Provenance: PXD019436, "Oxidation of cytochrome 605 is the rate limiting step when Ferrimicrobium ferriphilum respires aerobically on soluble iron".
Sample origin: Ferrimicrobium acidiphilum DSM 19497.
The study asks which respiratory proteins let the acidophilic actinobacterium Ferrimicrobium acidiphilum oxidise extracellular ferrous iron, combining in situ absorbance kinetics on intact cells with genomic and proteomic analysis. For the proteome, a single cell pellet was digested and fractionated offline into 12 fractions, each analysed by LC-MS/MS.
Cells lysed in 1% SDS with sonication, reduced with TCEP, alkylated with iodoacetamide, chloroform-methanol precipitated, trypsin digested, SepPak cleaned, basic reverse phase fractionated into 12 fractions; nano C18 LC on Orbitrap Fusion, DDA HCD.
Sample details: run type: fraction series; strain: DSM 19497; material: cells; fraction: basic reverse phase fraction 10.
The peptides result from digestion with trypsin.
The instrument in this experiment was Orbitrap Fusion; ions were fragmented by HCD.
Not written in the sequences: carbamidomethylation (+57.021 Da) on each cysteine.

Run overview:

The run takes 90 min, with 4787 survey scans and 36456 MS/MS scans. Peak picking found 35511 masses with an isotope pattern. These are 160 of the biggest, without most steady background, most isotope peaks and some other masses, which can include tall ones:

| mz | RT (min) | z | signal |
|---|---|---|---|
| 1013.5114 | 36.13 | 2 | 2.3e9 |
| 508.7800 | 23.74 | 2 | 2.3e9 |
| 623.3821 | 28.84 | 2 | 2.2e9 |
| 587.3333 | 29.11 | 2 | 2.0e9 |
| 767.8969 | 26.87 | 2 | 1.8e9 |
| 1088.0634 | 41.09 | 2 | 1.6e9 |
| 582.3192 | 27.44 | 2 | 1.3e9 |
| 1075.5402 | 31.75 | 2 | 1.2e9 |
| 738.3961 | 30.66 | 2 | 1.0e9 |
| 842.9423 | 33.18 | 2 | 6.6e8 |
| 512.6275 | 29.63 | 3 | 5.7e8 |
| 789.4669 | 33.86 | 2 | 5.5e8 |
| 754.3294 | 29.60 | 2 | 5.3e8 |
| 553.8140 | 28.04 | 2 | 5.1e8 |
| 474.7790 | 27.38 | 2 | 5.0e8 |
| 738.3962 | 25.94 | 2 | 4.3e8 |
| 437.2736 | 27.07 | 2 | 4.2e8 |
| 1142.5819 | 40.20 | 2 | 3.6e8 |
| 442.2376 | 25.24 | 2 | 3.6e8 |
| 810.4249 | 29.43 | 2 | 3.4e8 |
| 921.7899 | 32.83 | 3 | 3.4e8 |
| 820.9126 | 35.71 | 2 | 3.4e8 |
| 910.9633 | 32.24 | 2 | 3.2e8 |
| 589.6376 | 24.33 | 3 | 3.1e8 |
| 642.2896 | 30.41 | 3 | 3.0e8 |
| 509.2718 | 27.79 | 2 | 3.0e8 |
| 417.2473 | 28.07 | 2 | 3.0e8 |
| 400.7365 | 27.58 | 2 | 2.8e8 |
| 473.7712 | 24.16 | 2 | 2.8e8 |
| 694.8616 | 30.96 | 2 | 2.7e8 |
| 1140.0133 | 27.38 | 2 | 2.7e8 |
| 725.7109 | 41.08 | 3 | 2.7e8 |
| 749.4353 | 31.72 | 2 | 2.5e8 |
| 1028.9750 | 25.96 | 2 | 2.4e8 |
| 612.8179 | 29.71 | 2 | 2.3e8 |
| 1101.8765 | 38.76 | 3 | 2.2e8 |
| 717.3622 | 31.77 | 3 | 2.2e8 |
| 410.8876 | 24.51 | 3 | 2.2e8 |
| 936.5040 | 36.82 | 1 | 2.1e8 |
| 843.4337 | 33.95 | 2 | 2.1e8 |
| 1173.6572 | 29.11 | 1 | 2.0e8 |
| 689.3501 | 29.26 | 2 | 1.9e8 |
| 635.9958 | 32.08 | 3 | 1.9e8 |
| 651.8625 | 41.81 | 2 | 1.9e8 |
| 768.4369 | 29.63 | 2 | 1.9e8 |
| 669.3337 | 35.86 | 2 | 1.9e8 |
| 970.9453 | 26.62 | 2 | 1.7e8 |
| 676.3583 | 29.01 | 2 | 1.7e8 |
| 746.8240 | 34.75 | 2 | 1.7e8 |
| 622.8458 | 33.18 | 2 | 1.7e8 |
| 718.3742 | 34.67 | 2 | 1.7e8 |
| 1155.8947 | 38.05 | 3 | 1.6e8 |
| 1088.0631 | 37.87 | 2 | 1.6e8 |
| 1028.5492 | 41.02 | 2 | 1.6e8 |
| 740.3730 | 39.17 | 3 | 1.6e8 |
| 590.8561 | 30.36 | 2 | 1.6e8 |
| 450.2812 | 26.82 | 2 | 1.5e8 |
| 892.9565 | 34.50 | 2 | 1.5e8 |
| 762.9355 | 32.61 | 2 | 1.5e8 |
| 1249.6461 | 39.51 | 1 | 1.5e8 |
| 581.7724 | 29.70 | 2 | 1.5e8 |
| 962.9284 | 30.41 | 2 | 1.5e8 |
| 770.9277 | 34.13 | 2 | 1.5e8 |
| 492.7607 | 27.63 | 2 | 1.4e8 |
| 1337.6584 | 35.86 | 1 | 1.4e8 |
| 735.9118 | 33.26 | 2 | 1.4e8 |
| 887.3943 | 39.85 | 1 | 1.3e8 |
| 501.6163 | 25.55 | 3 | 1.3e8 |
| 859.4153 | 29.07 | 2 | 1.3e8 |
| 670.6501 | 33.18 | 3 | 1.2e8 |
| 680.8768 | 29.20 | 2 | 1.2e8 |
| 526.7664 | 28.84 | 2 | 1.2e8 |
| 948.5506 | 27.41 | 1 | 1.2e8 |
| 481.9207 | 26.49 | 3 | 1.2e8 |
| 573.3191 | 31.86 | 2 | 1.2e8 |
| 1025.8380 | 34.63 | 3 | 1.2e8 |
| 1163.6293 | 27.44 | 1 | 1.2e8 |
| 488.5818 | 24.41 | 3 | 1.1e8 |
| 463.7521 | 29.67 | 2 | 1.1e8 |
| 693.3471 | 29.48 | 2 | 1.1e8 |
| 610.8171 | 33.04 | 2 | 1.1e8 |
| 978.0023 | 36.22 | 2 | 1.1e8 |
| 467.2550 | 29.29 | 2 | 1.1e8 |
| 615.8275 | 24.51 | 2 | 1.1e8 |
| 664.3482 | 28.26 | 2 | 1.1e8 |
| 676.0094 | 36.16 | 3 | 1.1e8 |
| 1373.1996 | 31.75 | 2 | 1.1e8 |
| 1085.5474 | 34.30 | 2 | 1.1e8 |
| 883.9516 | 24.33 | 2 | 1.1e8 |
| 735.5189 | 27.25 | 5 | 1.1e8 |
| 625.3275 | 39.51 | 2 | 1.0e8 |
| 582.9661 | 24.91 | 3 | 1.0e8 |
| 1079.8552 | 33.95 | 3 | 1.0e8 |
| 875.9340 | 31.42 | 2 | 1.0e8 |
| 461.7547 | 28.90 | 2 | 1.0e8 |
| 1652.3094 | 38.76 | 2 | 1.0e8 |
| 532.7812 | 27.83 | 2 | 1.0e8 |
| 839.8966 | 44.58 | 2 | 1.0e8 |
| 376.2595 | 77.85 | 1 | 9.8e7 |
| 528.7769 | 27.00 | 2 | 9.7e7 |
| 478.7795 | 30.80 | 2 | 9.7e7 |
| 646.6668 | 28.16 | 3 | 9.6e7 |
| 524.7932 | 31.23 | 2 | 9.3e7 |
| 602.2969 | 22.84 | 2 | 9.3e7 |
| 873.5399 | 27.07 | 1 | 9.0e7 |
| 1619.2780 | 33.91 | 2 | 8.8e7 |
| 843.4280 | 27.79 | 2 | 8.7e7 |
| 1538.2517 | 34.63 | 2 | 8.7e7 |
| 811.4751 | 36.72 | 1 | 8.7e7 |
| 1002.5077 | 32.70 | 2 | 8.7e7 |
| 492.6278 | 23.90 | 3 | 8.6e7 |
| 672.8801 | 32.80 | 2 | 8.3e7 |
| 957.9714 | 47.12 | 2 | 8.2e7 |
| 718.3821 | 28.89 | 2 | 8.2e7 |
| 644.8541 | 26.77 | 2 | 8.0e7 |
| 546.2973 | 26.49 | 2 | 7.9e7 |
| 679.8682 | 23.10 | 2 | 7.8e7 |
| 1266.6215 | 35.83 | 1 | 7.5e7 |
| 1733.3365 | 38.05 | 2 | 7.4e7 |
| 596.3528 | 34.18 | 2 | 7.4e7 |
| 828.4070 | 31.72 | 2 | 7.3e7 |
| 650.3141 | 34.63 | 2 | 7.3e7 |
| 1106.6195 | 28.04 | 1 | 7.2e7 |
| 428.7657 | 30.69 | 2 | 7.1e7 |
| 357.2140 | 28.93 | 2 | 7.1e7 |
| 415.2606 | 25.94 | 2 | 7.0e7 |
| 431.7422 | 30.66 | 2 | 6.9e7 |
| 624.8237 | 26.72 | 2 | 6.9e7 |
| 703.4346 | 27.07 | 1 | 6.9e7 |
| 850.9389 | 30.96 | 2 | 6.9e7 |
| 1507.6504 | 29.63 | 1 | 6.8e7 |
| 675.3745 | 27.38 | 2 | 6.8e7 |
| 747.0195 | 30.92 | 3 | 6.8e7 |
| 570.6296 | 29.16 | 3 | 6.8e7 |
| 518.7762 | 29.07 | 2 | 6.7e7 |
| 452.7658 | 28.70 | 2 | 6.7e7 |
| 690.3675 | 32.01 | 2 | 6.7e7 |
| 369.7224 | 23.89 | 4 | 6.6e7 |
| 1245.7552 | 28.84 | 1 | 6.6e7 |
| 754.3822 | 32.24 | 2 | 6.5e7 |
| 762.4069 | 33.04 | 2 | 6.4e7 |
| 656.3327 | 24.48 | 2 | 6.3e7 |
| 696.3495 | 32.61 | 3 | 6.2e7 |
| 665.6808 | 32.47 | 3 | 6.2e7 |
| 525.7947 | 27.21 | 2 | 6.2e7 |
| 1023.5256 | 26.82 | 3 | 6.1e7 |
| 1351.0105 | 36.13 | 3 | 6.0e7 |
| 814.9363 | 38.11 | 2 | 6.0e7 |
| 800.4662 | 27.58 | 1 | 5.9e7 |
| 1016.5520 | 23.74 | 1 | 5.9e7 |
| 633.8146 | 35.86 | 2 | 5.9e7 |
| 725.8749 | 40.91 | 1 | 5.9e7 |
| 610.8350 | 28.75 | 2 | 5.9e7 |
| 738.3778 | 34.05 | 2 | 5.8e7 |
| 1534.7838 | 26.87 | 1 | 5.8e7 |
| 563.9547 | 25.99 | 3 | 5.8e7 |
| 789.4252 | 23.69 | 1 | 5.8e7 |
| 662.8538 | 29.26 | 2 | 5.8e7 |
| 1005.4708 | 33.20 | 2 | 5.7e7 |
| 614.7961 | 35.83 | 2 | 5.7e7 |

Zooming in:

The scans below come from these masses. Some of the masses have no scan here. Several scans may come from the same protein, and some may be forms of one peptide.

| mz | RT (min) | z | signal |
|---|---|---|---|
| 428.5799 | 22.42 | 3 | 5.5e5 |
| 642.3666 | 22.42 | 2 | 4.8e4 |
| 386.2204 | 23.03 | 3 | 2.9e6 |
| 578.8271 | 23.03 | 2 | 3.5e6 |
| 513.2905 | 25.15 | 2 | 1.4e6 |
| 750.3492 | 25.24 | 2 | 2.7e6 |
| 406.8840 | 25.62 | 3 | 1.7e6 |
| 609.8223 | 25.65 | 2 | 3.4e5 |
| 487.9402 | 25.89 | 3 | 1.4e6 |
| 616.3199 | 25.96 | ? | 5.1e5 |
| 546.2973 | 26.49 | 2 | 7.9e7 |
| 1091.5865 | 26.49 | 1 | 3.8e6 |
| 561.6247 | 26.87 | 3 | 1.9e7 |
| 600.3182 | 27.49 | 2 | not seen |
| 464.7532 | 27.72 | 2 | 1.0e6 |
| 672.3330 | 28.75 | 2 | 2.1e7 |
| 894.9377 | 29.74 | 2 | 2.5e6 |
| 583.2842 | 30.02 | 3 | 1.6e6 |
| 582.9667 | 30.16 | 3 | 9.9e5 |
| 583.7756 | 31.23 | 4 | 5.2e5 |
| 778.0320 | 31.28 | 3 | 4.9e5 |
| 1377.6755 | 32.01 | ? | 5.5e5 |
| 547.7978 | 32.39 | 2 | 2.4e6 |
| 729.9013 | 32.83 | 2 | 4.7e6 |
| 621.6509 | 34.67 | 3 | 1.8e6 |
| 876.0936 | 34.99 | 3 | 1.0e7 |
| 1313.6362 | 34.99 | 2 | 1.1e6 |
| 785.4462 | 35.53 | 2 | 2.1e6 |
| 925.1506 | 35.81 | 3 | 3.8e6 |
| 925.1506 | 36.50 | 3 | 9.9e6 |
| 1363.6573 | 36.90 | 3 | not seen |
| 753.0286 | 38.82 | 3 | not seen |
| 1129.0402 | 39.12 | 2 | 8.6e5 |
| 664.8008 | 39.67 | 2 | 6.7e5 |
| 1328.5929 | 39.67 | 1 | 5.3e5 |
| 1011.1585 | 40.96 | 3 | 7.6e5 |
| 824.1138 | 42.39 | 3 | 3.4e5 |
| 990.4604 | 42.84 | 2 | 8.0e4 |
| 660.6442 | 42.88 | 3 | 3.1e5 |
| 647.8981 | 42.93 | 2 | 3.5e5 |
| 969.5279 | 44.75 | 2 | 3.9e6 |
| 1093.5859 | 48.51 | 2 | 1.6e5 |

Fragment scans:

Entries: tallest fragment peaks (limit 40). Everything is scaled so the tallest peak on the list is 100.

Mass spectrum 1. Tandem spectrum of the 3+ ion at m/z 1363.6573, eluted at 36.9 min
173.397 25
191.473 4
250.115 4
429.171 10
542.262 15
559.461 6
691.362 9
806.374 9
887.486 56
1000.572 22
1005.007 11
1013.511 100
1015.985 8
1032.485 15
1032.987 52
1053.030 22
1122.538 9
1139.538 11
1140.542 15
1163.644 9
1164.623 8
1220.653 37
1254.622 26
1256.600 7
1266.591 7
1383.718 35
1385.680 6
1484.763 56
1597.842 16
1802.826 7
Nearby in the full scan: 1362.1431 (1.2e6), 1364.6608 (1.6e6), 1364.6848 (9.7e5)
Identified fragments: nothing assigned
Suggested sequence: no reliable match

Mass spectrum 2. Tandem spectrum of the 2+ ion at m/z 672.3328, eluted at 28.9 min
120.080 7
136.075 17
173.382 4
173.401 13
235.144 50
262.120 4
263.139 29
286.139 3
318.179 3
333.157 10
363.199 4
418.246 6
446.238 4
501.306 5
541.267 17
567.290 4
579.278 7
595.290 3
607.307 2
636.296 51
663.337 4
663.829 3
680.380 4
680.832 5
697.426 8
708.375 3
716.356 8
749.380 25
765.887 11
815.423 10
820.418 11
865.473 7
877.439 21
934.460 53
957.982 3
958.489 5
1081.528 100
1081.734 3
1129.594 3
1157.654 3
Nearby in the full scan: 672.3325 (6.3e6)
Identified fragments: y3 at 363.199, y5 at 579.278, y6 at 636.296, y7 at 749.380, y8 at 820.418, y9 at 877.439, y10 at 934.460, y11 at 1081.528, y11²⁺ at 541.267, b2 at 263.139, b6 at 595.290, b7 at 708.375, a2 at 235.144, a6 at 567.290, a7 at 680.380, internal-FGG at 262.120, internal-FGGA at 333.157, imm. F at 120.080, imm. Y at 136.075
Suggested sequence: YVFGGAIGSETSR
P(correct): 99%
Other candidates: -
From: Transport permease protein (drrB, A0A0D8FX84)

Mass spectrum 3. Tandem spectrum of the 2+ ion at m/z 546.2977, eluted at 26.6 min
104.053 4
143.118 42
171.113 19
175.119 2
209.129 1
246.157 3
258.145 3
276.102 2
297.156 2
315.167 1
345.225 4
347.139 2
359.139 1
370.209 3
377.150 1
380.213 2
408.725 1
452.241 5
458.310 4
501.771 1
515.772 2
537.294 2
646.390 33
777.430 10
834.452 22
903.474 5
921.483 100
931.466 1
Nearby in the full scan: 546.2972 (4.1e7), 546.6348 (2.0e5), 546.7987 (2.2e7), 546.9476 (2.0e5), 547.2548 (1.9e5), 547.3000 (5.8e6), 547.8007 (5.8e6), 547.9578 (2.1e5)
Identified fragments: y1 at 175.119, y2 at 246.157, y3 at 345.225, y4 at 458.310, y6 at 646.390, y7 at 777.430, y8 at 834.452, y9 at 921.483, b2 at 171.113, b3 at 258.145, b4 at 315.167, y7-H2O²⁺ at 380.213, y8-H2O²⁺ at 408.725, y9-H2O at 903.474, y9-H2O²⁺ at 452.241, y10-H2O²⁺ at 501.771, b4-H2O at 297.156, a2 at 143.118, p-H2O²⁺ at 537.294, internal-SGM at 276.102, internal-SGMT at 377.150, imm. M at 104.053
Suggested sequence: AVSGMTSLVAR
P(correct): 99%
Other candidates: -
From: Periplasmic binding protein domain-containing protein (FEAC_28220, A0A0D8FQN3)

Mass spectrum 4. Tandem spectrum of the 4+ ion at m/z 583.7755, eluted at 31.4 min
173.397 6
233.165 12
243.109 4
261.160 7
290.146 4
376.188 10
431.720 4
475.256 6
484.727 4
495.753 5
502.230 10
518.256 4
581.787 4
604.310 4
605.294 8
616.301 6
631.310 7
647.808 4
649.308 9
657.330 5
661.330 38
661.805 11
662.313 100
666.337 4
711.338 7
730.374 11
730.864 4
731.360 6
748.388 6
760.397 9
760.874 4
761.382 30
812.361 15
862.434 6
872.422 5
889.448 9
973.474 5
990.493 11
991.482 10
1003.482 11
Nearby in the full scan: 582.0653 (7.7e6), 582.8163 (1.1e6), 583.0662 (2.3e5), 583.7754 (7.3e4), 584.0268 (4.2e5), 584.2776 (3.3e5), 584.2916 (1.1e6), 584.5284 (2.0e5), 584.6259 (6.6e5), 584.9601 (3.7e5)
Identified fragments: y2 at 290.146, y4 at 502.230, y6 at 812.361, b11²⁺ at 581.787, b12²⁺ at 661.805, b13²⁺ at 711.338, b14²⁺ at 760.874
Suggested sequence: HLGYPAHTLGDCVVYFPDDR
P(correct): 90%
Other candidates: -
From: Hydroxyacylglutathione hydrolase (gloB3, A0A0D8FSA8)

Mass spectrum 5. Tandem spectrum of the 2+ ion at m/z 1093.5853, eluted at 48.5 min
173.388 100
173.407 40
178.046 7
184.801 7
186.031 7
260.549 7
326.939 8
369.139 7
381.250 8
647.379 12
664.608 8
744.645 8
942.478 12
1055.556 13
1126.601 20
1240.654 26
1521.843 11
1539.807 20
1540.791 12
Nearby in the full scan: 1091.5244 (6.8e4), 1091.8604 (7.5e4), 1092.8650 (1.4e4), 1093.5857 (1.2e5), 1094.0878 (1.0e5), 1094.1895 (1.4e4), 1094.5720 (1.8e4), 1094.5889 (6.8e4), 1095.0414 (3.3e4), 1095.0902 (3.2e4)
Identified fragments: y6 at 647.379, b8 at 942.478, b9 at 1055.556, b10 at 1126.601, b11 at 1240.654, b14 at 1539.807, internal-PVAL at 381.250
Suggested sequence: AHGLTWLYLANPTTPVALTF
P(correct): 90%
Other candidates: -
From: Transport permease protein (tagG, A0A0D8FUZ5)

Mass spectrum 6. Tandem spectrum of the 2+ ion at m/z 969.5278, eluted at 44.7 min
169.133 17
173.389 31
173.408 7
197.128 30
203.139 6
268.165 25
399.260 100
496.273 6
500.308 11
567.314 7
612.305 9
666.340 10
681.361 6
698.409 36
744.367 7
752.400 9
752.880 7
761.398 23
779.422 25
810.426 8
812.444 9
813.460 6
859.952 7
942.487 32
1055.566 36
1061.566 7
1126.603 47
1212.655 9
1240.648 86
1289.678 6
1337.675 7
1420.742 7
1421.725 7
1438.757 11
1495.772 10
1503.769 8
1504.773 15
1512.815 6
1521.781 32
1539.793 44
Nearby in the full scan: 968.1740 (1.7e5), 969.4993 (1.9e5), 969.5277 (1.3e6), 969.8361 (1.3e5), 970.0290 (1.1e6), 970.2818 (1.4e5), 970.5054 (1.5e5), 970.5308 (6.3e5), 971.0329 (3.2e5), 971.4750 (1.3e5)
Relative to scan 5, the neutral mass is about 248.11 Da lighter. Recurring here: scan 5's b8, b9, b10, b11 and b14. Moved by the same mass: scan 5's y6 to 399.260 (y4 here).
Identified fragments: y2 at 203.139, y4 at 399.260, y5 at 500.308, y7 at 698.409, y8 at 812.444, b6 at 666.340, b7 at 779.422, b8 at 942.487, b9 at 1055.566, b10 at 1126.603, b11 at 1240.648, b13 at 1438.757, b14 at 1539.793, b13-H2O at 1420.742, b13-NH3 at 1421.725, b14-H2O at 1521.781, b16-NH3²⁺ at 859.952, a11 at 1212.655, internal-PV-CO at 169.133, internal-PV at 197.128, internal-PVA at 268.165, internal-PTTPV at 496.273, internal-PTTPVA at 567.314
Suggested sequence: AHGLTWLYLANPTTPVAL
P(correct): 99%
Other candidates: -
From: Transport permease protein (tagG, A0A0D8FUZ5)

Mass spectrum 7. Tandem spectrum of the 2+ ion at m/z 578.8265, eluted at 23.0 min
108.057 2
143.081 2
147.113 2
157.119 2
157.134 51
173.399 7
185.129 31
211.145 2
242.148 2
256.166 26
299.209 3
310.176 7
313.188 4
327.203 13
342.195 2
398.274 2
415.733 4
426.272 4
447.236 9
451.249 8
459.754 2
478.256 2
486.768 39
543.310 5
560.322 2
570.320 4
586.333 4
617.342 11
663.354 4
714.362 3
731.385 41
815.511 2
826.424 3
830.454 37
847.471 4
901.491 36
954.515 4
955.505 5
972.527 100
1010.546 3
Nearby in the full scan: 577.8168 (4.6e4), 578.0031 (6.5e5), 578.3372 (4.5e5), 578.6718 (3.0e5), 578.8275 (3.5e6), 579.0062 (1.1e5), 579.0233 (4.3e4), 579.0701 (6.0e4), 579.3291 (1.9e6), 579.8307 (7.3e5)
Identified fragments: y1 at 147.113, y2 at 310.176, y3 at 447.236, y4 at 560.322, y5 at 617.342, y6 at 731.385, y7 at 830.454, y7²⁺ at 415.733, y8 at 901.491, y8²⁺ at 451.249, y9 at 972.527, y9²⁺ at 486.768, y10²⁺ at 543.310, b2 at 185.129, b3 at 256.166, b4 at 327.203, b5 at 426.272, b10 at 1010.546, y6-NH3 at 714.362, y9-NH3 at 955.505, y9-NH3²⁺ at 478.256, a2 at 157.134, a4 at 299.209, a5 at 398.274, p-NH3²⁺ at 570.320, internal-AA at 143.081, internal-AAV at 242.148
Suggested sequence: AIAAVNGLHYK
P(correct): 99%
Other candidates: -
From: Periplasmic binding protein domain-containing protein (FEAC_28220, A0A0D8FQN3)

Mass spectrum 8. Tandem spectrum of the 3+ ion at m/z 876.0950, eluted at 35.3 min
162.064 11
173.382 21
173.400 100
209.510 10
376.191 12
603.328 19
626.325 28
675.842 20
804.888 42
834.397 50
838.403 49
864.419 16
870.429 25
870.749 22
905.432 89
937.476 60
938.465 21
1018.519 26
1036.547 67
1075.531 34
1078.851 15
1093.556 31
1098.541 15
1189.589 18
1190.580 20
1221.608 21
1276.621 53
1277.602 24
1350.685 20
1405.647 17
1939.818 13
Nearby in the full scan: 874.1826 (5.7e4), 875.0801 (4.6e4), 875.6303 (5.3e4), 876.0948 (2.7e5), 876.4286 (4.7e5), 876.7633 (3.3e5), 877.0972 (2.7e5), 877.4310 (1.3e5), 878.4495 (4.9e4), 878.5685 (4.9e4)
Identified fragments: y5 at 603.328, y7 at 834.397, y8 at 905.432, y9 at 1018.519, y10 at 1075.531, y11 at 1189.589, y12 at 1276.621, y13 at 1405.647, b6 at 626.325, b8 at 838.403, b9 at 937.476, b10 at 1036.547, b11 at 1093.556, b12 at 1221.608, b13 at 1350.685, b13²⁺ at 675.842, b16²⁺ at 804.888, p-NH3³⁺ at 870.429
Suggested sequence: DSGRPLPDVVGQESNGLACAWQAAK
P(correct): 99%
Other candidates: -
From: Periplasmic binding protein domain-containing protein (FEAC_28220, A0A0D8FQN3)

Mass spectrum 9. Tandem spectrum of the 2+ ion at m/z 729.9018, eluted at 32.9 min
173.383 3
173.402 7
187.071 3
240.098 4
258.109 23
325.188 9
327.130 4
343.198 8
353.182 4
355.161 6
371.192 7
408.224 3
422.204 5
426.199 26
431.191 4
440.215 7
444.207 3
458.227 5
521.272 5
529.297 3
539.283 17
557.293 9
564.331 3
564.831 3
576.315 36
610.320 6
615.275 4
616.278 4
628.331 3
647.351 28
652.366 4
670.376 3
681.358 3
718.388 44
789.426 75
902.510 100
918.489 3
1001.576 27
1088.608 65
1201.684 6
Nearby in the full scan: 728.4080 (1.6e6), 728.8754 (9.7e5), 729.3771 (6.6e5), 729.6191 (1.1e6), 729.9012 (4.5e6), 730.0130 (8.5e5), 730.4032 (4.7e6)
Identified fragments: y4 at 408.224, y6 at 576.315, y7 at 647.351, y8 at 718.388, y9 at 789.426, y10 at 902.510, y11 at 1001.576, y12 at 1088.608, y13 at 1201.684, b2 at 187.071, b3 at 258.109, b4 at 371.192, b5 at 458.227, b6 at 557.293, b7 at 670.376, b3-H2O at 240.098, b4-H2O at 353.182, b5-H2O at 440.215, b6-H2O at 539.283, b7-H2O at 652.366, a4 at 343.198, a6 at 529.297
Suggested sequence: EGAISVIAAAPAGGFK
P(correct): 99%
Other candidates: -
From: Transketolase (tkt3, A0A0D8FUT9)

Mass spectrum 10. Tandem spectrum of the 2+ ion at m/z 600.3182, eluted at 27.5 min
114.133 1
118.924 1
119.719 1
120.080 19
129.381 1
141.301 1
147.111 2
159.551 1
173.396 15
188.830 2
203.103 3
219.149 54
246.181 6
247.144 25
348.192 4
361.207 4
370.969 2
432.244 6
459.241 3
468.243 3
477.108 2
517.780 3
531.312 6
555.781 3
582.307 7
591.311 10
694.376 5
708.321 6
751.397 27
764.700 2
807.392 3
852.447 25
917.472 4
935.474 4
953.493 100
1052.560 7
Identified fragments: y1 at 147.111, y2 at 246.181, y3 at 361.207, y4 at 432.244, y5 at 531.312, y6 at 694.376, y7 at 751.397, y8 at 852.447, y9 at 953.493, y10 at 1052.560, b2 at 247.144, b3 at 348.192, y9-H2O at 935.474, y9-H2O²⁺ at 468.243, y10-H2O²⁺ at 517.780, a2 at 219.149, p-H2O²⁺ at 591.311, internal-TT at 203.103, imm. F at 120.080
Suggested sequence: FVTTGYVADVK
P(correct): 99%
Other candidates: -
From: 2-succinyl-5-enolpyruvyl-6-hydroxy-3-cyclohexene-1-carboxylate synthase (menD, A0A0D8FS97)

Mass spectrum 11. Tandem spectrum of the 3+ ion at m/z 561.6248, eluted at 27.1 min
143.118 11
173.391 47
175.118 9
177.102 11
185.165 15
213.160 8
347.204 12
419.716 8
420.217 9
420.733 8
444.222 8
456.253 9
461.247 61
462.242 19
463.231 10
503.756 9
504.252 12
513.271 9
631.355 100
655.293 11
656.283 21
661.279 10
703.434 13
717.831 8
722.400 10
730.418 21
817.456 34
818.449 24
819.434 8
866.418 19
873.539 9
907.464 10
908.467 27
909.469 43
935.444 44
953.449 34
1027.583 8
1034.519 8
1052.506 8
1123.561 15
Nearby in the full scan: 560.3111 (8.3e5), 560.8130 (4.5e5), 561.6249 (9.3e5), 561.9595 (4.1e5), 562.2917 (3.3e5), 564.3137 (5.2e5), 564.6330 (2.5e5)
Identified fragments: y1 at 175.118, y3 at 347.204, y4 at 461.247, y6 at 631.355, y7 at 730.418, y8 at 817.456, y10 at 1027.583, b6 at 656.283, b8 at 866.418, b9 at 953.449, b10 at 1052.506, b11 at 1123.561, y4-NH3 at 444.222, b9-H2O at 935.444, b10-H2O at 1034.519, a2 at 177.102
Suggested sequence: GFANHQ[Deamidated]PLSVAVNATR
P(correct): 50%
Other candidates: GFAN[Deamidated]HQPLSVAVNATR - 45%
Positional isomers that this scan does not fully resolve.
From: Transport permease protein (drrB, A0A0D8FX84)

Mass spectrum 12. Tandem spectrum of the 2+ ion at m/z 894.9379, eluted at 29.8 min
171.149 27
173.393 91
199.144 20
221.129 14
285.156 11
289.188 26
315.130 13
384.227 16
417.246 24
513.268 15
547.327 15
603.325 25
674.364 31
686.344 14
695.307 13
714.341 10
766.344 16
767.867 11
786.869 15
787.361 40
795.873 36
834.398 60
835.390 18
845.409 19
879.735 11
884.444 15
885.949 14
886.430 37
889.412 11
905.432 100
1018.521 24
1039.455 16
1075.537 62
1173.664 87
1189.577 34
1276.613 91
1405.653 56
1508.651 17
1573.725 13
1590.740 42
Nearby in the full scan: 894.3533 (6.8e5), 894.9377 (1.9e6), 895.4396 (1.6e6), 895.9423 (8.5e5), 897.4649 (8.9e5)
Against scan 8, this peptide measures about 837.40 Da lighter. The peaks in common include scan 8's y5, y7, y8, y9, y10, y11, y12 and y13. Moved by the same mass: that scan's b10 to 199.144 (b2 here).
Identified fragments: y3 at 289.188, y4 at 417.246, y5 at 603.325, y6 at 674.364, y7 at 834.398, y8 at 905.432, y9 at 1018.521, y10 at 1075.537, y11 at 1189.577, y12 at 1276.613, y13 at 1405.653, y15 at 1590.740, y15²⁺ at 795.873, y16²⁺ at 845.409, b2 at 199.144, b4 at 384.227, b5 at 513.268, b7 at 714.341, b9 at 884.444, y15-NH3 at 1573.725, y15-H2O²⁺ at 786.869, y15-NH3²⁺ at 787.361, a2 at 171.149, a7 at 686.344, p-NH3²⁺ at 886.430, internal-VGQ at 285.156, internal-GQE at 315.130
Suggested sequence: VVGQESNGLACAWQAAK
P(correct): 99%
Other candidates: -
From: Periplasmic binding protein domain-containing protein (FEAC_28220, A0A0D8FQN3)

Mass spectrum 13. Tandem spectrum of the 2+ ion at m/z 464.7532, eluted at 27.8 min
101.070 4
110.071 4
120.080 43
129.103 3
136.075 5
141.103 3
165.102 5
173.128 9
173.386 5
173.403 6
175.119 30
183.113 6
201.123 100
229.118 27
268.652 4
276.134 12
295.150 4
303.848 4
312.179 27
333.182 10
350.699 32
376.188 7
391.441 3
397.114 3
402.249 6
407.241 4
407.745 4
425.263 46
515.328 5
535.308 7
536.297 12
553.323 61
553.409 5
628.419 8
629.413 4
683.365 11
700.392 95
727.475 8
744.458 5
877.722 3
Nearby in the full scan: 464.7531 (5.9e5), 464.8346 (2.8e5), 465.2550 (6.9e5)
Identified fragments: y1 at 175.119, y2 at 312.179, y3 at 425.263, y4 at 553.323, y5 at 700.392, y5²⁺ at 350.699, y6²⁺ at 407.241, b2 at 229.118, b3 at 376.188, y2-NH3 at 295.150, y4-H2O at 535.308, y4-NH3 at 536.297, y4-NH3²⁺ at 268.652, y5-NH3 at 683.365, a2 at 201.123, internal-FQ at 276.134, imm. Q at 101.070, imm. H at 110.071, imm. F at 120.080
Suggested sequence: DLFQLHR
P(correct): 99%
Other candidates: -
From: Putative oxidoreductase YdbC (ydbC1, A0A0D8FVS5)

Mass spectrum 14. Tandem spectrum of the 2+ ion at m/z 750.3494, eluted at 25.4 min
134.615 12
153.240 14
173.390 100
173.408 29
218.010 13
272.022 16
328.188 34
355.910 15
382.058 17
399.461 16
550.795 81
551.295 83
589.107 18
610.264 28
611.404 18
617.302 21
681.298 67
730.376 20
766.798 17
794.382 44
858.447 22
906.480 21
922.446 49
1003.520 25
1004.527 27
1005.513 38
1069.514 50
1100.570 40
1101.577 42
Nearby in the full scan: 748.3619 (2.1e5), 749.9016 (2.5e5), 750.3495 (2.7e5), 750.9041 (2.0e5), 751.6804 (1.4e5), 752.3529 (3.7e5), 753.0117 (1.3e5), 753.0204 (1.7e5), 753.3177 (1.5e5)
Identified fragments: y5 at 610.264, y6 at 681.298, y7 at 794.382, y8 at 922.446, y9 at 1069.514, y6-CH4SO at 617.302, y8-CH4SO at 858.447, y9-CH4SO at 1005.513
Suggested sequence: GTSNAFQLAM[Oxidation]SSNR
P(correct): 90%
Other candidates: -
From: Periplasmic binding protein domain-containing protein (FEAC_28220, A0A0D8FQN3)

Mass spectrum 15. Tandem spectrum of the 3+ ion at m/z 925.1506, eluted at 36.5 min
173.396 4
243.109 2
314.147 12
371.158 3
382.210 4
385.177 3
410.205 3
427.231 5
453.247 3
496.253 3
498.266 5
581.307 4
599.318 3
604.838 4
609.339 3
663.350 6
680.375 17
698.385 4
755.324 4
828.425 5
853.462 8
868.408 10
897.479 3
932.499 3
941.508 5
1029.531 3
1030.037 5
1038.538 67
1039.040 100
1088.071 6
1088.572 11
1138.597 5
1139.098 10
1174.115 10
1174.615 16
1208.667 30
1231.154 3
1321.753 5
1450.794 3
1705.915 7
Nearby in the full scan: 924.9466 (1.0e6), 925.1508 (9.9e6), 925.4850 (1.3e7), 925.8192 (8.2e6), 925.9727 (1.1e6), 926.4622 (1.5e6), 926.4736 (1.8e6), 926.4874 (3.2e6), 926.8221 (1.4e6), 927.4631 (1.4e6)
Identified fragments: y8 at 828.425, y9 at 941.508, y12 at 1208.667, y12²⁺ at 604.838, y13 at 1321.753, y14 at 1450.794, y17 at 1705.915, y17²⁺ at 853.462, y19²⁺ at 932.499, y21²⁺ at 1038.538, y22²⁺ at 1088.071, y23²⁺ at 1138.597, y24²⁺ at 1174.115, b3 at 243.109, b4 at 314.147, b5 at 427.231, b6 at 498.266, b7 at 599.318, b8 at 698.385, y21-H2O²⁺ at 1029.531, b5-NH3 at 410.205, b7-H2O at 581.307, b8-H2O at 680.375, internal-PDAS at 371.158, y21-H2O²⁺+i at 1030.037, y21²⁺+i at 1039.040, y22²⁺+i at 1088.572, y23²⁺+i at 1139.098, y24²⁺+i at 1174.615
Suggested sequence: GANAIATVPDASPSAELPGIISATQ[Deamidated]HGVK
P(correct): 80%
Other candidates: another sequence or form - 20%
From: Periplasmic binding protein domain-containing protein (FEAC_28220, A0A0D8FQN3), if the peptide is right

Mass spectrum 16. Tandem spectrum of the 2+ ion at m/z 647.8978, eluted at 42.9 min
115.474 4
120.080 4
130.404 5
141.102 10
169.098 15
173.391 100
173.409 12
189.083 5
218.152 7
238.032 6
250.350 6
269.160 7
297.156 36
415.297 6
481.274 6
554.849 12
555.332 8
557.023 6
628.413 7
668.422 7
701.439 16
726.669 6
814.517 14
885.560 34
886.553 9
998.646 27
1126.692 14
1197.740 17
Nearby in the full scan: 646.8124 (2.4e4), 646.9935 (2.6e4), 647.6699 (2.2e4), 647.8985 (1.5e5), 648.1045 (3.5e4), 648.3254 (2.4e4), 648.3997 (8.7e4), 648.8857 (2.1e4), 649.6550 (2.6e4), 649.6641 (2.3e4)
Identified fragments: y2 at 218.152, y6 at 701.439, y7 at 814.517, y8 at 885.560, y9 at 998.646, y10 at 1126.692, y11 at 1197.740, b2 at 169.098, b3 at 297.156, b5 at 481.274, y10-NH3²⁺ at 555.332, a2 at 141.102, a3 at 269.160
Suggested sequence: PAQIALAWLLAK
P(correct): 99%
Other candidates: -
From: Putative oxidoreductase YdbC (ydbC1, A0A0D8FVS5)

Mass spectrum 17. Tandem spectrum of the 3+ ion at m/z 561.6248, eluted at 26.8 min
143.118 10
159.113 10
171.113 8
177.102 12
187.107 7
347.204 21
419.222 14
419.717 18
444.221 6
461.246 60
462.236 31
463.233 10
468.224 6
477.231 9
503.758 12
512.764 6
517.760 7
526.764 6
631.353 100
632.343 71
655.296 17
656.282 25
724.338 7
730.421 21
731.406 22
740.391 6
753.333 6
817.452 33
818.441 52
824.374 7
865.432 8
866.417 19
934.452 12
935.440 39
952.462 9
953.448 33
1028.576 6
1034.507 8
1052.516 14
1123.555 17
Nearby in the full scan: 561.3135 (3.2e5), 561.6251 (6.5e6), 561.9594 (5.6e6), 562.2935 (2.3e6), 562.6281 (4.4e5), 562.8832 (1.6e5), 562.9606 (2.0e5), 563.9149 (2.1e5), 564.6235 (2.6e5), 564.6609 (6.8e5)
Identified fragments: y3 at 347.204, y4 at 461.246, y6 at 631.353, y7 at 730.421, y8 at 817.452, b6 at 656.282, b7 at 753.333, b8 at 866.417, b9 at 953.448, b9²⁺ at 477.231, b10 at 1052.516, b10²⁺ at 526.764, b11 at 1123.555, y4-NH3 at 444.221, b9-H2O at 935.440, b9-H2O²⁺ at 468.224, b10-H2O at 1034.507, b10-H2O²⁺ at 517.760, a2 at 177.102, internal-VA-CO at 143.118, internal-SV-CO at 159.113, internal-VA at 171.113, internal-SV at 187.107
Suggested sequence: GFANHQ[Deamidated]PLSVAVNATR
P(correct): 45%
Other candidates: GFAN[Deamidated]HQPLSVAVNATR - 30%; another sequence or form - 25%
Positional isomers that this scan does not fully resolve.
From: Transport permease protein (drrB, A0A0D8FX84), if the peptide is right

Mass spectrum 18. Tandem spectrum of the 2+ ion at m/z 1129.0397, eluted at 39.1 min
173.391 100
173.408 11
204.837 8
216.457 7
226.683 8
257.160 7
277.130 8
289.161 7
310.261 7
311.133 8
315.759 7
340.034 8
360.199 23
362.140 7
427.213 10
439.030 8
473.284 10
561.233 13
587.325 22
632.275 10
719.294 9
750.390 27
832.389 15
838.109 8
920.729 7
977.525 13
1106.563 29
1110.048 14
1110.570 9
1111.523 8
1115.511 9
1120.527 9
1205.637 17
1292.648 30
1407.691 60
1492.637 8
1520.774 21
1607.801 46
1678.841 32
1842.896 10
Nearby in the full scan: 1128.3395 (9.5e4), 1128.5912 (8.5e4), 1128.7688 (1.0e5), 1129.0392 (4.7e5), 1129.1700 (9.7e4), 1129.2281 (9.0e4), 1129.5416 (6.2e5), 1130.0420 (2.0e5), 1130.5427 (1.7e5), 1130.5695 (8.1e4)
Identified fragments: y2 at 289.161, y3 at 360.199, y4 at 473.284, y5 at 587.325, y6 at 750.390, y8 at 977.525, y9 at 1106.563, y10 at 1205.637, y11 at 1292.648, y12 at 1407.691, y13 at 1520.774, y14 at 1607.801, y15 at 1678.841, b3-H2O at 311.133, b5-H2O at 561.233, b6-H2O at 632.275, b7-H2O at 719.294, b8-H2O at 832.389, p-NH3²⁺ at 1120.527
Suggested sequence: EAQSYASIDSVQ[Deamidated]NLYNLANR
P(correct): 98%
Other candidates: -
From: Putative oxidoreductase YdbC (ydbC1, A0A0D8FVS5)

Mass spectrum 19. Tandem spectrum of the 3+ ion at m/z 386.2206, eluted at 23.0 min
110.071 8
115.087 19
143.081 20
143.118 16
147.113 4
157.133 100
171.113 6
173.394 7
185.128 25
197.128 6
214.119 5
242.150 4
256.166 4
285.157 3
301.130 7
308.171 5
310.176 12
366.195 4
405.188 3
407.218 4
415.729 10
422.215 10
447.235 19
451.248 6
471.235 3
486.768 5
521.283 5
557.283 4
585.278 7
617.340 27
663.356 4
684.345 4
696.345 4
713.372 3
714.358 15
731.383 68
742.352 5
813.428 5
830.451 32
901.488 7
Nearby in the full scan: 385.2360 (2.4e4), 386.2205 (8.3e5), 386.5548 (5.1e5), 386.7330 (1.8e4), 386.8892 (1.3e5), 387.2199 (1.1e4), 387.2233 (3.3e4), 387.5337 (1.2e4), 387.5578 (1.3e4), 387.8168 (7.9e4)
Same neutral mass as scan 7, at another charge and at about the same time. The peaks in common include scan 7's y3, y5, y6, y7, y7²⁺, y8, y8²⁺ and y9²⁺.
Identified fragments: y1 at 147.113, y2 at 310.176, y3 at 447.235, y5 at 617.340, y6 at 731.383, y6²⁺ at 366.195, y7 at 830.451, y7²⁺ at 415.729, y8 at 901.488, y8²⁺ at 451.248, y9²⁺ at 486.768, b2 at 185.128, b3 at 256.166, y6-NH3 at 714.358, y7-NH3 at 813.428, y7-NH3²⁺ at 407.218, a2 at 157.133, internal-AA-CO at 115.087, internal-AA at 143.081, internal-AV-CO at 143.118, internal-AV at 171.113, internal-VN at 214.119, internal-AAV at 242.150, internal-AVN at 285.157, internal-HY at 301.130, internal-GLH at 308.171, internal-NGLH at 422.215, internal-GLHY at 471.235, imm. H at 110.071
Suggested sequence: AIAAVNGLHYK
P(correct): 99%
Other candidates: -
From: Periplasmic binding protein domain-containing protein (FEAC_28220, A0A0D8FQN3)

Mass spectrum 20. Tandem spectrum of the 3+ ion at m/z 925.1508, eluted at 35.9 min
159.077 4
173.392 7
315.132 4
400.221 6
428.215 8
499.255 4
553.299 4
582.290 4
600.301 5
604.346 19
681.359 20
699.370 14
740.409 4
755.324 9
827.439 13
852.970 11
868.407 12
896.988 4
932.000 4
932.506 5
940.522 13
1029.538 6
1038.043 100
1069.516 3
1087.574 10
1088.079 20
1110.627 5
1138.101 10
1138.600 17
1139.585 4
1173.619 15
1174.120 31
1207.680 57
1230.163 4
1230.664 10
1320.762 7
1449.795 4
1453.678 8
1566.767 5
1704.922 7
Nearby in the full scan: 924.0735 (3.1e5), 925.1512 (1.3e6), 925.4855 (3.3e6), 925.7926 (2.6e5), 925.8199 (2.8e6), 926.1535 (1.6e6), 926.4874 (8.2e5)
Identified fragments: y7 at 740.409, y8 at 827.439, y9 at 940.522, y11 at 1110.627, y12 at 1207.680, y12²⁺ at 604.346, y13 at 1320.762, y14 at 1449.795, y17 at 1704.922, y17²⁺ at 852.970, y19²⁺ at 932.000, y21²⁺ at 1038.043, y22²⁺ at 1087.574, y23²⁺ at 1138.101, y24²⁺ at 1173.619, y25²⁺ at 1230.163, b4 at 315.132, b5 at 428.215, b6 at 499.255, b7 at 600.301, b8 at 699.370, b12 at 1069.516, b16 at 1453.678, b17 at 1566.767, y21-NH3²⁺ at 1029.538, b7-H2O at 582.290, b8-H2O at 681.359, a5 at 400.221, internal-AS at 159.077, y19²⁺+i at 932.506, y22²⁺+i at 1088.079, y23²⁺+i at 1138.600, y24²⁺+i at 1174.120, y25²⁺+i at 1230.664
Suggested sequence: GAN[Deamidated]AIATVPDASPSAELPGIISATQHGVK
P(correct): 90%
Other candidates: -
From: Periplasmic binding protein domain-containing protein (FEAC_28220, A0A0D8FQN3)

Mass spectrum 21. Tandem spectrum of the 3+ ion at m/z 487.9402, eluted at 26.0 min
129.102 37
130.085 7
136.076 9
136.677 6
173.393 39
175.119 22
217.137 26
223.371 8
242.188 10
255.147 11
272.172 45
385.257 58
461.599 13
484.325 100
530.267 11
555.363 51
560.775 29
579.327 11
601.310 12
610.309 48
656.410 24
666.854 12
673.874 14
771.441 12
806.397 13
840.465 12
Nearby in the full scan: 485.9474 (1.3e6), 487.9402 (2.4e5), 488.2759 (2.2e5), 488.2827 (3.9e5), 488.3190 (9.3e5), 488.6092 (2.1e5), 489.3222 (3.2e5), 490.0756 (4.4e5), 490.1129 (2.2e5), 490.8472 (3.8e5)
Identified fragments: y1 at 175.119, y2 at 272.172, y3 at 385.257, y4 at 484.325, y5 at 555.363, y6 at 656.410, y7 at 771.441, b2 at 242.188, y2-NH3 at 255.147, y8-H2O at 840.465
Suggested sequence: IKFSQSDTAVIPR
P(correct): 98%
Other candidates: -
From: Carbon monoxide dehydrogenase large chain (cutL4, A0A0D8FQ56)

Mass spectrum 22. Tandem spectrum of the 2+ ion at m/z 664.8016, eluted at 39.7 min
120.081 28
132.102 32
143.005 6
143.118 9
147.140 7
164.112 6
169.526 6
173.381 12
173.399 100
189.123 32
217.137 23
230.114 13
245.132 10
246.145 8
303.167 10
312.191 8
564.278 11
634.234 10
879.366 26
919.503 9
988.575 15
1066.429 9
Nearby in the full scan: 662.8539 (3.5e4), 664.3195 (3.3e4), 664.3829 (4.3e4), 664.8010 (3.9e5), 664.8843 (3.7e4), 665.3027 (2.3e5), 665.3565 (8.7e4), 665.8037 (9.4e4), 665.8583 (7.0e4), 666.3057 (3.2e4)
Identified fragments: y1 at 132.102, y2 at 189.123, y3 at 246.145, y4 at 303.167, y7 at 564.278, b2 at 245.132, b10 at 879.366, a2 at 217.137, imm. F at 120.081
Suggested sequence: MIGDGGAYGGFGGGL
P(correct): 99%
Other candidates: -
From: Carbon monoxide dehydrogenase large chain (cutL4, A0A0D8FQ56)

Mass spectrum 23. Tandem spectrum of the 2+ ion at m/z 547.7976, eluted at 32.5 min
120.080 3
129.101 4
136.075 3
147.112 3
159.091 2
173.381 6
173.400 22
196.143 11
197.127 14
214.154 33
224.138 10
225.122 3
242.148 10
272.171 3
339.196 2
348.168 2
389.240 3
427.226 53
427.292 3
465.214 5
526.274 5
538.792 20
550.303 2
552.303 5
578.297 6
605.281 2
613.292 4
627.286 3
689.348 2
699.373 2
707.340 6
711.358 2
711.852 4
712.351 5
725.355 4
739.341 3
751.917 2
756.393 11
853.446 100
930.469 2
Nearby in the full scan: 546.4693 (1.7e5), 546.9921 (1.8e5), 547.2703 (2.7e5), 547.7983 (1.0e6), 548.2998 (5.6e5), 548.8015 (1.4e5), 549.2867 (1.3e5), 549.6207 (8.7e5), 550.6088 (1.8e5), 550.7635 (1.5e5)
Identified fragments: y1 at 147.112, y3 at 389.240, y4 at 552.303, y5 at 699.373, y6 at 756.393, y7 at 853.446, y7²⁺ at 427.226, b2 at 242.148, y1-H2O at 129.101, b2-H2O at 224.138, b2-NH3 at 225.122, b8-H2O at 930.469, a2 at 214.154, p-H2O²⁺ at 538.792, internal-PGFY at 465.214, internal-PGFYL at 578.297, internal-PGFYLE at 707.340, imm. F at 120.080, imm. Y at 136.075
Suggested sequence: QLPGFYLEK
P(correct): 99%
Other candidates: -
From: Transketolase (tkt3, A0A0D8FUT9)

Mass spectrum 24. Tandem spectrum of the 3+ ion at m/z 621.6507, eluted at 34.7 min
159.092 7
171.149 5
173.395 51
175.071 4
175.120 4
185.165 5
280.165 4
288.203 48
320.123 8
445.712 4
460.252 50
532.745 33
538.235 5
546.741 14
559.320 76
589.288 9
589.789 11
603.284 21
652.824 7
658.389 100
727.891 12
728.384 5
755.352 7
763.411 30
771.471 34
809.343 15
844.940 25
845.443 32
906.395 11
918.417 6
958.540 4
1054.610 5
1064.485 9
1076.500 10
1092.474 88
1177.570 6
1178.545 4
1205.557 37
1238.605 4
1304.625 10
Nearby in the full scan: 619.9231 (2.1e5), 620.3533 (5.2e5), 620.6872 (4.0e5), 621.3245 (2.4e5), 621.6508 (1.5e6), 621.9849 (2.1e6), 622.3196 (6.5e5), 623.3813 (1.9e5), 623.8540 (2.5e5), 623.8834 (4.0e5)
Identified fragments: y1 at 175.120, y2 at 288.203, y4 at 460.252, y5 at 559.320, y5²⁺ at 280.165, y6 at 658.389, y7 at 771.471, y9 at 1054.610, y12²⁺ at 727.891, y13²⁺ at 763.411, y14²⁺ at 844.940, b2 at 175.071, b7 at 809.343, b8 at 906.395, b9 at 1092.474, b9²⁺ at 546.741, b10 at 1205.557, b10²⁺ at 603.284, b11 at 1304.625, b11²⁺ at 652.824, b3-H2O at 320.123, a9 at 1064.485, a10 at 1177.570, imm. W at 159.092, y14²⁺+i at 845.443
Suggested sequence: SSYAERDPWIVVGDLR
P(correct): 99%
Other candidates: -
From: Response regulator MprA (mprA, A0A0D8FVA1)

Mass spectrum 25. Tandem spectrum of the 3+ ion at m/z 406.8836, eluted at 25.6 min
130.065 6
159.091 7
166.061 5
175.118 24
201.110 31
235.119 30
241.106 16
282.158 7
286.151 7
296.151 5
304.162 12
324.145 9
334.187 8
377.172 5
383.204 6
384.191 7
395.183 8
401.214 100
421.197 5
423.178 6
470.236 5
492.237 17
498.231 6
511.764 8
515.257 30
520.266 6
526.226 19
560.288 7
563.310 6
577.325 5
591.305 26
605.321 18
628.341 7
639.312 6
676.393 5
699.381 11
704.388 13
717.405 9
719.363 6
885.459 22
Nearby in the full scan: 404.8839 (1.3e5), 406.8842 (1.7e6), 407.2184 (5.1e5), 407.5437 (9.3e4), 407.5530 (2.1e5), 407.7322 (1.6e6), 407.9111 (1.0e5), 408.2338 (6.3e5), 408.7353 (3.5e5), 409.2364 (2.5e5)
Identified fragments: y1 at 175.118, y2 at 304.162, y3 at 401.214, y3²⁺ at 201.110, y4 at 515.257, y5 at 628.341, y6 at 699.381, y7 at 885.459, y8²⁺ at 511.764, y9²⁺ at 560.288, b3 at 334.187, b4 at 520.266, b5 at 591.305, b6 at 704.388, y2-H2O at 286.151, y3-H2O at 383.204, y3-NH3 at 384.191, y4-NH3 at 498.231, a5 at 563.310, a6 at 676.393, internal-PH at 235.119, internal-HW-CO at 296.151, internal-HW at 324.145, internal-HWA at 395.183, internal-PHW at 421.197, internal-PHWA at 492.237, internal-PHWAL at 605.321, internal-PHWALN at 719.363, imm. W at 159.091
Suggested sequence: VPHWALNPER
P(correct): 99%
Other candidates: -
From: Uncharacterized protein (FEAC_07690, A0A0D8FVN7)

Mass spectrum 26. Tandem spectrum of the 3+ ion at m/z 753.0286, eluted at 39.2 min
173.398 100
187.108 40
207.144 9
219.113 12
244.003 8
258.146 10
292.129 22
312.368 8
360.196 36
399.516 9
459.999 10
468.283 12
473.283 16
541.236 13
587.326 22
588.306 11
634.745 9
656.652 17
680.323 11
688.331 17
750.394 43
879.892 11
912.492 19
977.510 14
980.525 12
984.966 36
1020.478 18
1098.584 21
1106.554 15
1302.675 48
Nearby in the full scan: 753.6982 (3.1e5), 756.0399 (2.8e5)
The same neutral mass as scan 18, at another charge and at about the same time. The peaks in common include that scan's y3, y4, y5, y6, y8 and y9.
Identified fragments: y3 at 360.196, y4 at 473.283, y5 at 587.326, y6 at 750.394, y8 at 977.510, y9 at 1106.554, y18-NH3²⁺ at 1020.478
Suggested sequence: EAQSYASIDSVQ[Deamidated]NLYNLANR
P(correct): 80%
Other candidates: another sequence or form - 20%
From: Putative oxidoreductase YdbC (ydbC1, A0A0D8FVS5), if the peptide is right

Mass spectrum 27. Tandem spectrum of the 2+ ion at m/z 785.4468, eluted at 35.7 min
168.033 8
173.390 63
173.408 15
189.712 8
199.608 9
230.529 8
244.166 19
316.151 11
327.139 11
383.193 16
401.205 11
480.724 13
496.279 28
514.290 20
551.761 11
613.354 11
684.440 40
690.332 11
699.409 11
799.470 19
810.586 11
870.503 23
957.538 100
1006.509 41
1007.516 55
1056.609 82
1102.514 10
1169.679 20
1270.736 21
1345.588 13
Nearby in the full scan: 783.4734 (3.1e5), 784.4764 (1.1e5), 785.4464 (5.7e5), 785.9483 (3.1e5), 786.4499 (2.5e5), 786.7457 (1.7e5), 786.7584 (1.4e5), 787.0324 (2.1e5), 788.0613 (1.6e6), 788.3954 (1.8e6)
Identified fragments: y6 at 684.440, y7 at 799.470, y8 at 870.503, y9 at 957.538, y10 at 1056.609, y11 at 1169.679, y12 at 1270.736, b4 at 401.205, b5 at 514.290, b6 at 613.354, b4-H2O at 383.193, b5-H2O at 496.279
Suggested sequence: EVATLVSADPILVSR
P(correct): 99%
Other candidates: -
From: Ribonuclease Y (rny, A0A0D8FUI8)

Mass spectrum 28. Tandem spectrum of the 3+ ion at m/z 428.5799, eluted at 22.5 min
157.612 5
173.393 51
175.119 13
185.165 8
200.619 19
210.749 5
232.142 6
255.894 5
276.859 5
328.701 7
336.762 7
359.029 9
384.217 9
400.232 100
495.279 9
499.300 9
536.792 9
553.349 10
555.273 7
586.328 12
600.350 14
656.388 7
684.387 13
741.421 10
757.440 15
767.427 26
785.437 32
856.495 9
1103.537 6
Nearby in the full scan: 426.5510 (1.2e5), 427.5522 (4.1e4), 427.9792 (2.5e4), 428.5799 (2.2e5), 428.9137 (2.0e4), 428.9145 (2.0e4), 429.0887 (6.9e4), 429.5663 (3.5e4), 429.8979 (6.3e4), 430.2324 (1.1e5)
Identified fragments: y1 at 175.119, y3 at 400.232, y3²⁺ at 200.619, y4 at 499.300, y5 at 600.350, b5 at 553.349, b6 at 684.387, b7 at 785.437, b7-H2O at 767.427, b7-H2O²⁺ at 384.217, a2 at 185.165, a6 at 656.388, a7 at 757.440
Suggested sequence: LVRPSMTVPQR
P(correct): 99%
Other candidates: -
From: Transport permease protein (tagG, A0A0D8FUZ5)

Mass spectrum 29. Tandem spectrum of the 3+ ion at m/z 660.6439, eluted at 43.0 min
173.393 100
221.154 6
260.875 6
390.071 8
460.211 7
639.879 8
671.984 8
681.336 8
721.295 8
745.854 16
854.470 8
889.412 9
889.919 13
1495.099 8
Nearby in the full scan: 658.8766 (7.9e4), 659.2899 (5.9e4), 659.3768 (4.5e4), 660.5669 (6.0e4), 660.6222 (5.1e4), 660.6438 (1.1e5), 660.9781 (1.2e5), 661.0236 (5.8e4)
Identified fragments: y5 at 721.295, y11²⁺ at 681.336, y12²⁺ at 745.854, y14²⁺ at 889.412, y14²⁺+i at 889.919
Suggested sequence: TTTWEEIEGVLDHM[Oxidation]FR
P(correct): 90%
Other candidates: -
From: SEC-C motif protein (FEAC_18260, A0A0D8FU32)

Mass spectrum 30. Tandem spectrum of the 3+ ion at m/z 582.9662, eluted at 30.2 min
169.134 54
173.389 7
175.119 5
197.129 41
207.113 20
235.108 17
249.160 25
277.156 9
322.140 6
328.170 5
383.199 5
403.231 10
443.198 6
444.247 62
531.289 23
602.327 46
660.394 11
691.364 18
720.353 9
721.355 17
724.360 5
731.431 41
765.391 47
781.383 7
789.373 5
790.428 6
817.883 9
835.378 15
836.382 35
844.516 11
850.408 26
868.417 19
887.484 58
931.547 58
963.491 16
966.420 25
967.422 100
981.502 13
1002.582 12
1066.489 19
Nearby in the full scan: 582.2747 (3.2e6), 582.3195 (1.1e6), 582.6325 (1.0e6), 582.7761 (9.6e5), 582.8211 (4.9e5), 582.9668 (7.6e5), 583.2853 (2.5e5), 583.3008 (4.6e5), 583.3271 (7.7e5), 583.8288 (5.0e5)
Identified fragments: y1 at 175.119, y3 at 403.231, y4 at 531.289, y5 at 602.327, y6 at 765.391, y6²⁺ at 383.199, b7 at 724.360, b8 at 781.383, b9 at 868.417, b10 at 981.502, b9-H2O at 850.408, b10-H2O at 963.491
Suggested sequence: AVSHESLGSLYAQIDR picked at isotope +1
P(correct): 99%
Other candidates: -
From: 2-succinyl-5-enolpyruvyl-6-hydroxy-3-cyclohexene-1-carboxylate synthase (menD, A0A0D8FS97)

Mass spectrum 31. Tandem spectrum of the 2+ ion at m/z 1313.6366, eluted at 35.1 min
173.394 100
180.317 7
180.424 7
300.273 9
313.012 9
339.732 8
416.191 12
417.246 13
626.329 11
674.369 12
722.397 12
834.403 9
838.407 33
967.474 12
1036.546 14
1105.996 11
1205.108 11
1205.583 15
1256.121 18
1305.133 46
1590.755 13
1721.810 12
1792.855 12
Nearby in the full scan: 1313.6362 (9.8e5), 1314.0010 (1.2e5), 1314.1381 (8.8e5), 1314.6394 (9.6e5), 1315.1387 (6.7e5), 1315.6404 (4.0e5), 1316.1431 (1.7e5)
The same neutral mass as scan 8, in a different charge state and at about the same time. Recurring here: that scan's b6, b8, b10 and y7.
Identified fragments: y4 at 417.246, y6 at 674.369, y7 at 834.403, y15 at 1590.755, y24²⁺ at 1256.121, b4 at 416.191, b6 at 626.329, b8 at 838.407, b10 at 1036.546, b18 at 1792.855, p-NH3²⁺ at 1305.133
Suggested sequence: DSGRPLPDVVGQESNGLACAWQAAK
P(correct): 90%
Other candidates: -
From: Periplasmic binding protein domain-containing protein (FEAC_28220, A0A0D8FQN3)

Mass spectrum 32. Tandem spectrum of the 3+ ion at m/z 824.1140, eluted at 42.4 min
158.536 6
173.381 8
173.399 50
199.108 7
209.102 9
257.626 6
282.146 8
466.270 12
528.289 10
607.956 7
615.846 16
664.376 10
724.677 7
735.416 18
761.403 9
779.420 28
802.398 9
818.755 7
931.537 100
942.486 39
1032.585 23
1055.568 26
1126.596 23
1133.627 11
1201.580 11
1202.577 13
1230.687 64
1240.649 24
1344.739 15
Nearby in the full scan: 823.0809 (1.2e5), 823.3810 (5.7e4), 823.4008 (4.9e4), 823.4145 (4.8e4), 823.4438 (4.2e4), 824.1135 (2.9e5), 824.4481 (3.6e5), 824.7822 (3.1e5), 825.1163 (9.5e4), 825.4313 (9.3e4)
Compared with scan 5, this peptide measures about 284.16 Da heavier. Shared peaks include that scan's b8, b9, b10 and b11. Moved by the same mass: scan 5's y6 to 931.537 (y8 here).
Identified fragments: y5 at 664.376, y6 at 735.416, y8 at 931.537, y8²⁺ at 466.270, y9 at 1032.585, y10 at 1133.627, y11 at 1230.687, y11²⁺ at 615.846, y12 at 1344.739, b2 at 209.102, b7 at 779.420, b8 at 942.486, b9 at 1055.568, b9²⁺ at 528.289, b10 at 1126.596, b11 at 1240.649, b7-H2O at 761.403, internal-PT at 199.108
Suggested sequence: AHGLTWLYLANPTTPVALTFQR
P(correct): 99%
Other candidates: -
From: Transport permease protein (tagG, A0A0D8FUZ5)

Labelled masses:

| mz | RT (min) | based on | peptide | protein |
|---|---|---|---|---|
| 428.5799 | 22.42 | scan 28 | LVRPSMTVPQR | tagG |
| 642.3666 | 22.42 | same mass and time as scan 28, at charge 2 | LVRPSMTVPQR | tagG |
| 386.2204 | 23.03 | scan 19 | AIAAVNGLHYK | Periplasmic binding protein domain-containing protein (A0A0D8FQN3) |
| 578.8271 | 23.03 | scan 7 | AIAAVNGLHYK | Periplasmic binding protein domain-containing protein (A0A0D8FQN3) |
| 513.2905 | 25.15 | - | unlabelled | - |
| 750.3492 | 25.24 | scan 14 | GTSNAFQLAM[Oxidation]SSNR | Periplasmic binding protein domain-containing protein (A0A0D8FQN3) |
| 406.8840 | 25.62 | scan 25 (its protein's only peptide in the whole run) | VPHWALNPER | Uncharacterized protein (A0A0D8FVN7) (rests on one peptide) |
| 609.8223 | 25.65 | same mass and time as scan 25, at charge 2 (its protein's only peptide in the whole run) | VPHWALNPER | Uncharacterized protein (A0A0D8FVN7) (rests on one peptide) |
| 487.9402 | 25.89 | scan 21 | IKFSQSDTAVIPR | cutL4 |
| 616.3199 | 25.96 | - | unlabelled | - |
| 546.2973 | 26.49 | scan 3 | AVSGMTSLVAR | Periplasmic binding protein domain-containing protein (A0A0D8FQN3) |
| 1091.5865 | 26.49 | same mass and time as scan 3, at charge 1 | AVSGMTSLVAR | Periplasmic binding protein domain-containing protein (A0A0D8FQN3) |
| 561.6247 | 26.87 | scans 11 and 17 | GFANHQ[Deamidated]PLSVAVNATR (site uncertain) | drrB |
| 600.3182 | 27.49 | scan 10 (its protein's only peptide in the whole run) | FVTTGYVADVK | menD (rests on one peptide) |
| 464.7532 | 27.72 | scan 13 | DLFQLHR | ydbC1 |
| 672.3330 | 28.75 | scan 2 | YVFGGAIGSETSR | drrB |
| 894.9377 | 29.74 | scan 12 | VVGQESNGLACAWQAAK | Periplasmic binding protein domain-containing protein (A0A0D8FQN3) |
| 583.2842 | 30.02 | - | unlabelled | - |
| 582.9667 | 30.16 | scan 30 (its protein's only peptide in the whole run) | AVSHESLGSLYAQIDR picked at isotope +1 | menD (rests on one peptide) |
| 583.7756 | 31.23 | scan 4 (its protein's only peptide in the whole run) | HLGYPAHTLGDCVVYFPDDR | gloB3 (rests on one peptide) |
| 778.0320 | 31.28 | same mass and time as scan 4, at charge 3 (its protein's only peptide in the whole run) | HLGYPAHTLGDCVVYFPDDR | gloB3 (rests on one peptide) |
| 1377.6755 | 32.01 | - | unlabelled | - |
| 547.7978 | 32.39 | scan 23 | QLPGFYLEK | tkt3 |
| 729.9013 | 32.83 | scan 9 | EGAISVIAAAPAGGFK | tkt3 |
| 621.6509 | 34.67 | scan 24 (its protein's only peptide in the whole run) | SSYAERDPWIVVGDLR | mprA (rests on one peptide) |
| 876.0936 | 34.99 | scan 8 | DSGRPLPDVVGQESNGLACAWQAAK | Periplasmic binding protein domain-containing protein (A0A0D8FQN3) |
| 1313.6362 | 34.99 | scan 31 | DSGRPLPDVVGQESNGLACAWQAAK | Periplasmic binding protein domain-containing protein (A0A0D8FQN3) |
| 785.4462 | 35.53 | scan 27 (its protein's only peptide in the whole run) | EVATLVSADPILVSR | rny (rests on one peptide) |
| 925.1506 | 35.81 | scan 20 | GAN[Deamidated]AIATVPDASPSAELPGIISATQHGVK | Periplasmic binding protein domain-containing protein (A0A0D8FQN3) |
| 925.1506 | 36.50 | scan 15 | GANAIATVPDASPSAELPGIISATQ[Deamidated]HGVK (uncertain) | Periplasmic binding protein domain-containing protein (A0A0D8FQN3), if the peptide is right |
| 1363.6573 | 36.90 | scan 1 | unlabelled | - |
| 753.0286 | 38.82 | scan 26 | EAQSYASIDSVQ[Deamidated]NLYNLANR (uncertain) | ydbC1, if the peptide is right |
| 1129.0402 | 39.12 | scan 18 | EAQSYASIDSVQ[Deamidated]NLYNLANR | ydbC1 |
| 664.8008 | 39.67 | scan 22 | MIGDGGAYGGFGGGL | cutL4 |
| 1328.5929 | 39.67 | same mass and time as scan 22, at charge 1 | MIGDGGAYGGFGGGL | cutL4 |
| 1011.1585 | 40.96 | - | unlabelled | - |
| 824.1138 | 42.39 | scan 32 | AHGLTWLYLANPTTPVALTFQR | tagG |
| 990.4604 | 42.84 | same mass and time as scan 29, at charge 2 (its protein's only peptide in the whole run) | TTTWEEIEGVLDHM[Oxidation]FR | SEC-C motif protein (A0A0D8FU32) (rests on one peptide) |
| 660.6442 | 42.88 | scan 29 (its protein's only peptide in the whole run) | TTTWEEIEGVLDHM[Oxidation]FR | SEC-C motif protein (A0A0D8FU32) (rests on one peptide) |
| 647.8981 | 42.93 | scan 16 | PAQIALAWLLAK | ydbC1 |
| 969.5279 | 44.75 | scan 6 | AHGLTWLYLANPTTPVAL | tagG |
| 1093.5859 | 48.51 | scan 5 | AHGLTWLYLANPTTPVALTF | tagG |

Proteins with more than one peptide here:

- Scans 2 and 11: 2 peptides of Transport permease protein (drrB, A0A0D8FX84). These scans cover residues 56-68 and 217-232 of its 278 residues. Scan 17 may belong here too.
- Scans 3, 7, 8, 12, 14, 19, 20 and 31: 6 peptides of Periplasmic binding protein domain-containing protein (FEAC_28220, A0A0D8FQN3). These scans cover residues 116-155, 286-324 and 335-345 of its 398 residues. Scan 15 may belong here too.
- Scans 5, 6, 28 and 32: 4 peptides of Transport permease protein (tagG, A0A0D8FUZ5). These scans cover residues 25-35 and 232-253 of its 313 residues.
- Scans 9 and 23: 2 peptides of Transketolase (tkt3, A0A0D8FUT9). These scans cover residues 749-773 of its 959 residues.
- Scans 10 and 30: 2 peptides of 2-succinyl-5-enolpyruvyl-6-hydroxy-3-cyclohexene-1-carboxylate synthase (menD, A0A0D8FS97). These scans cover residues 339-349 and 568-583 of its 592 residues.
- Scans 13, 16 and 18: 3 peptides of Putative oxidoreductase YdbC (ydbC1, A0A0D8FVS5). These scans cover residues 125-131, 169-188 and 233-244 of its 284 residues. Scan 26 may belong here too.
- Scans 21 and 22: 2 peptides of Carbon monoxide dehydrogenase large chain (cutL4, A0A0D8FQ56). These scans cover residues 308-322 and 507-519 of its 792 residues.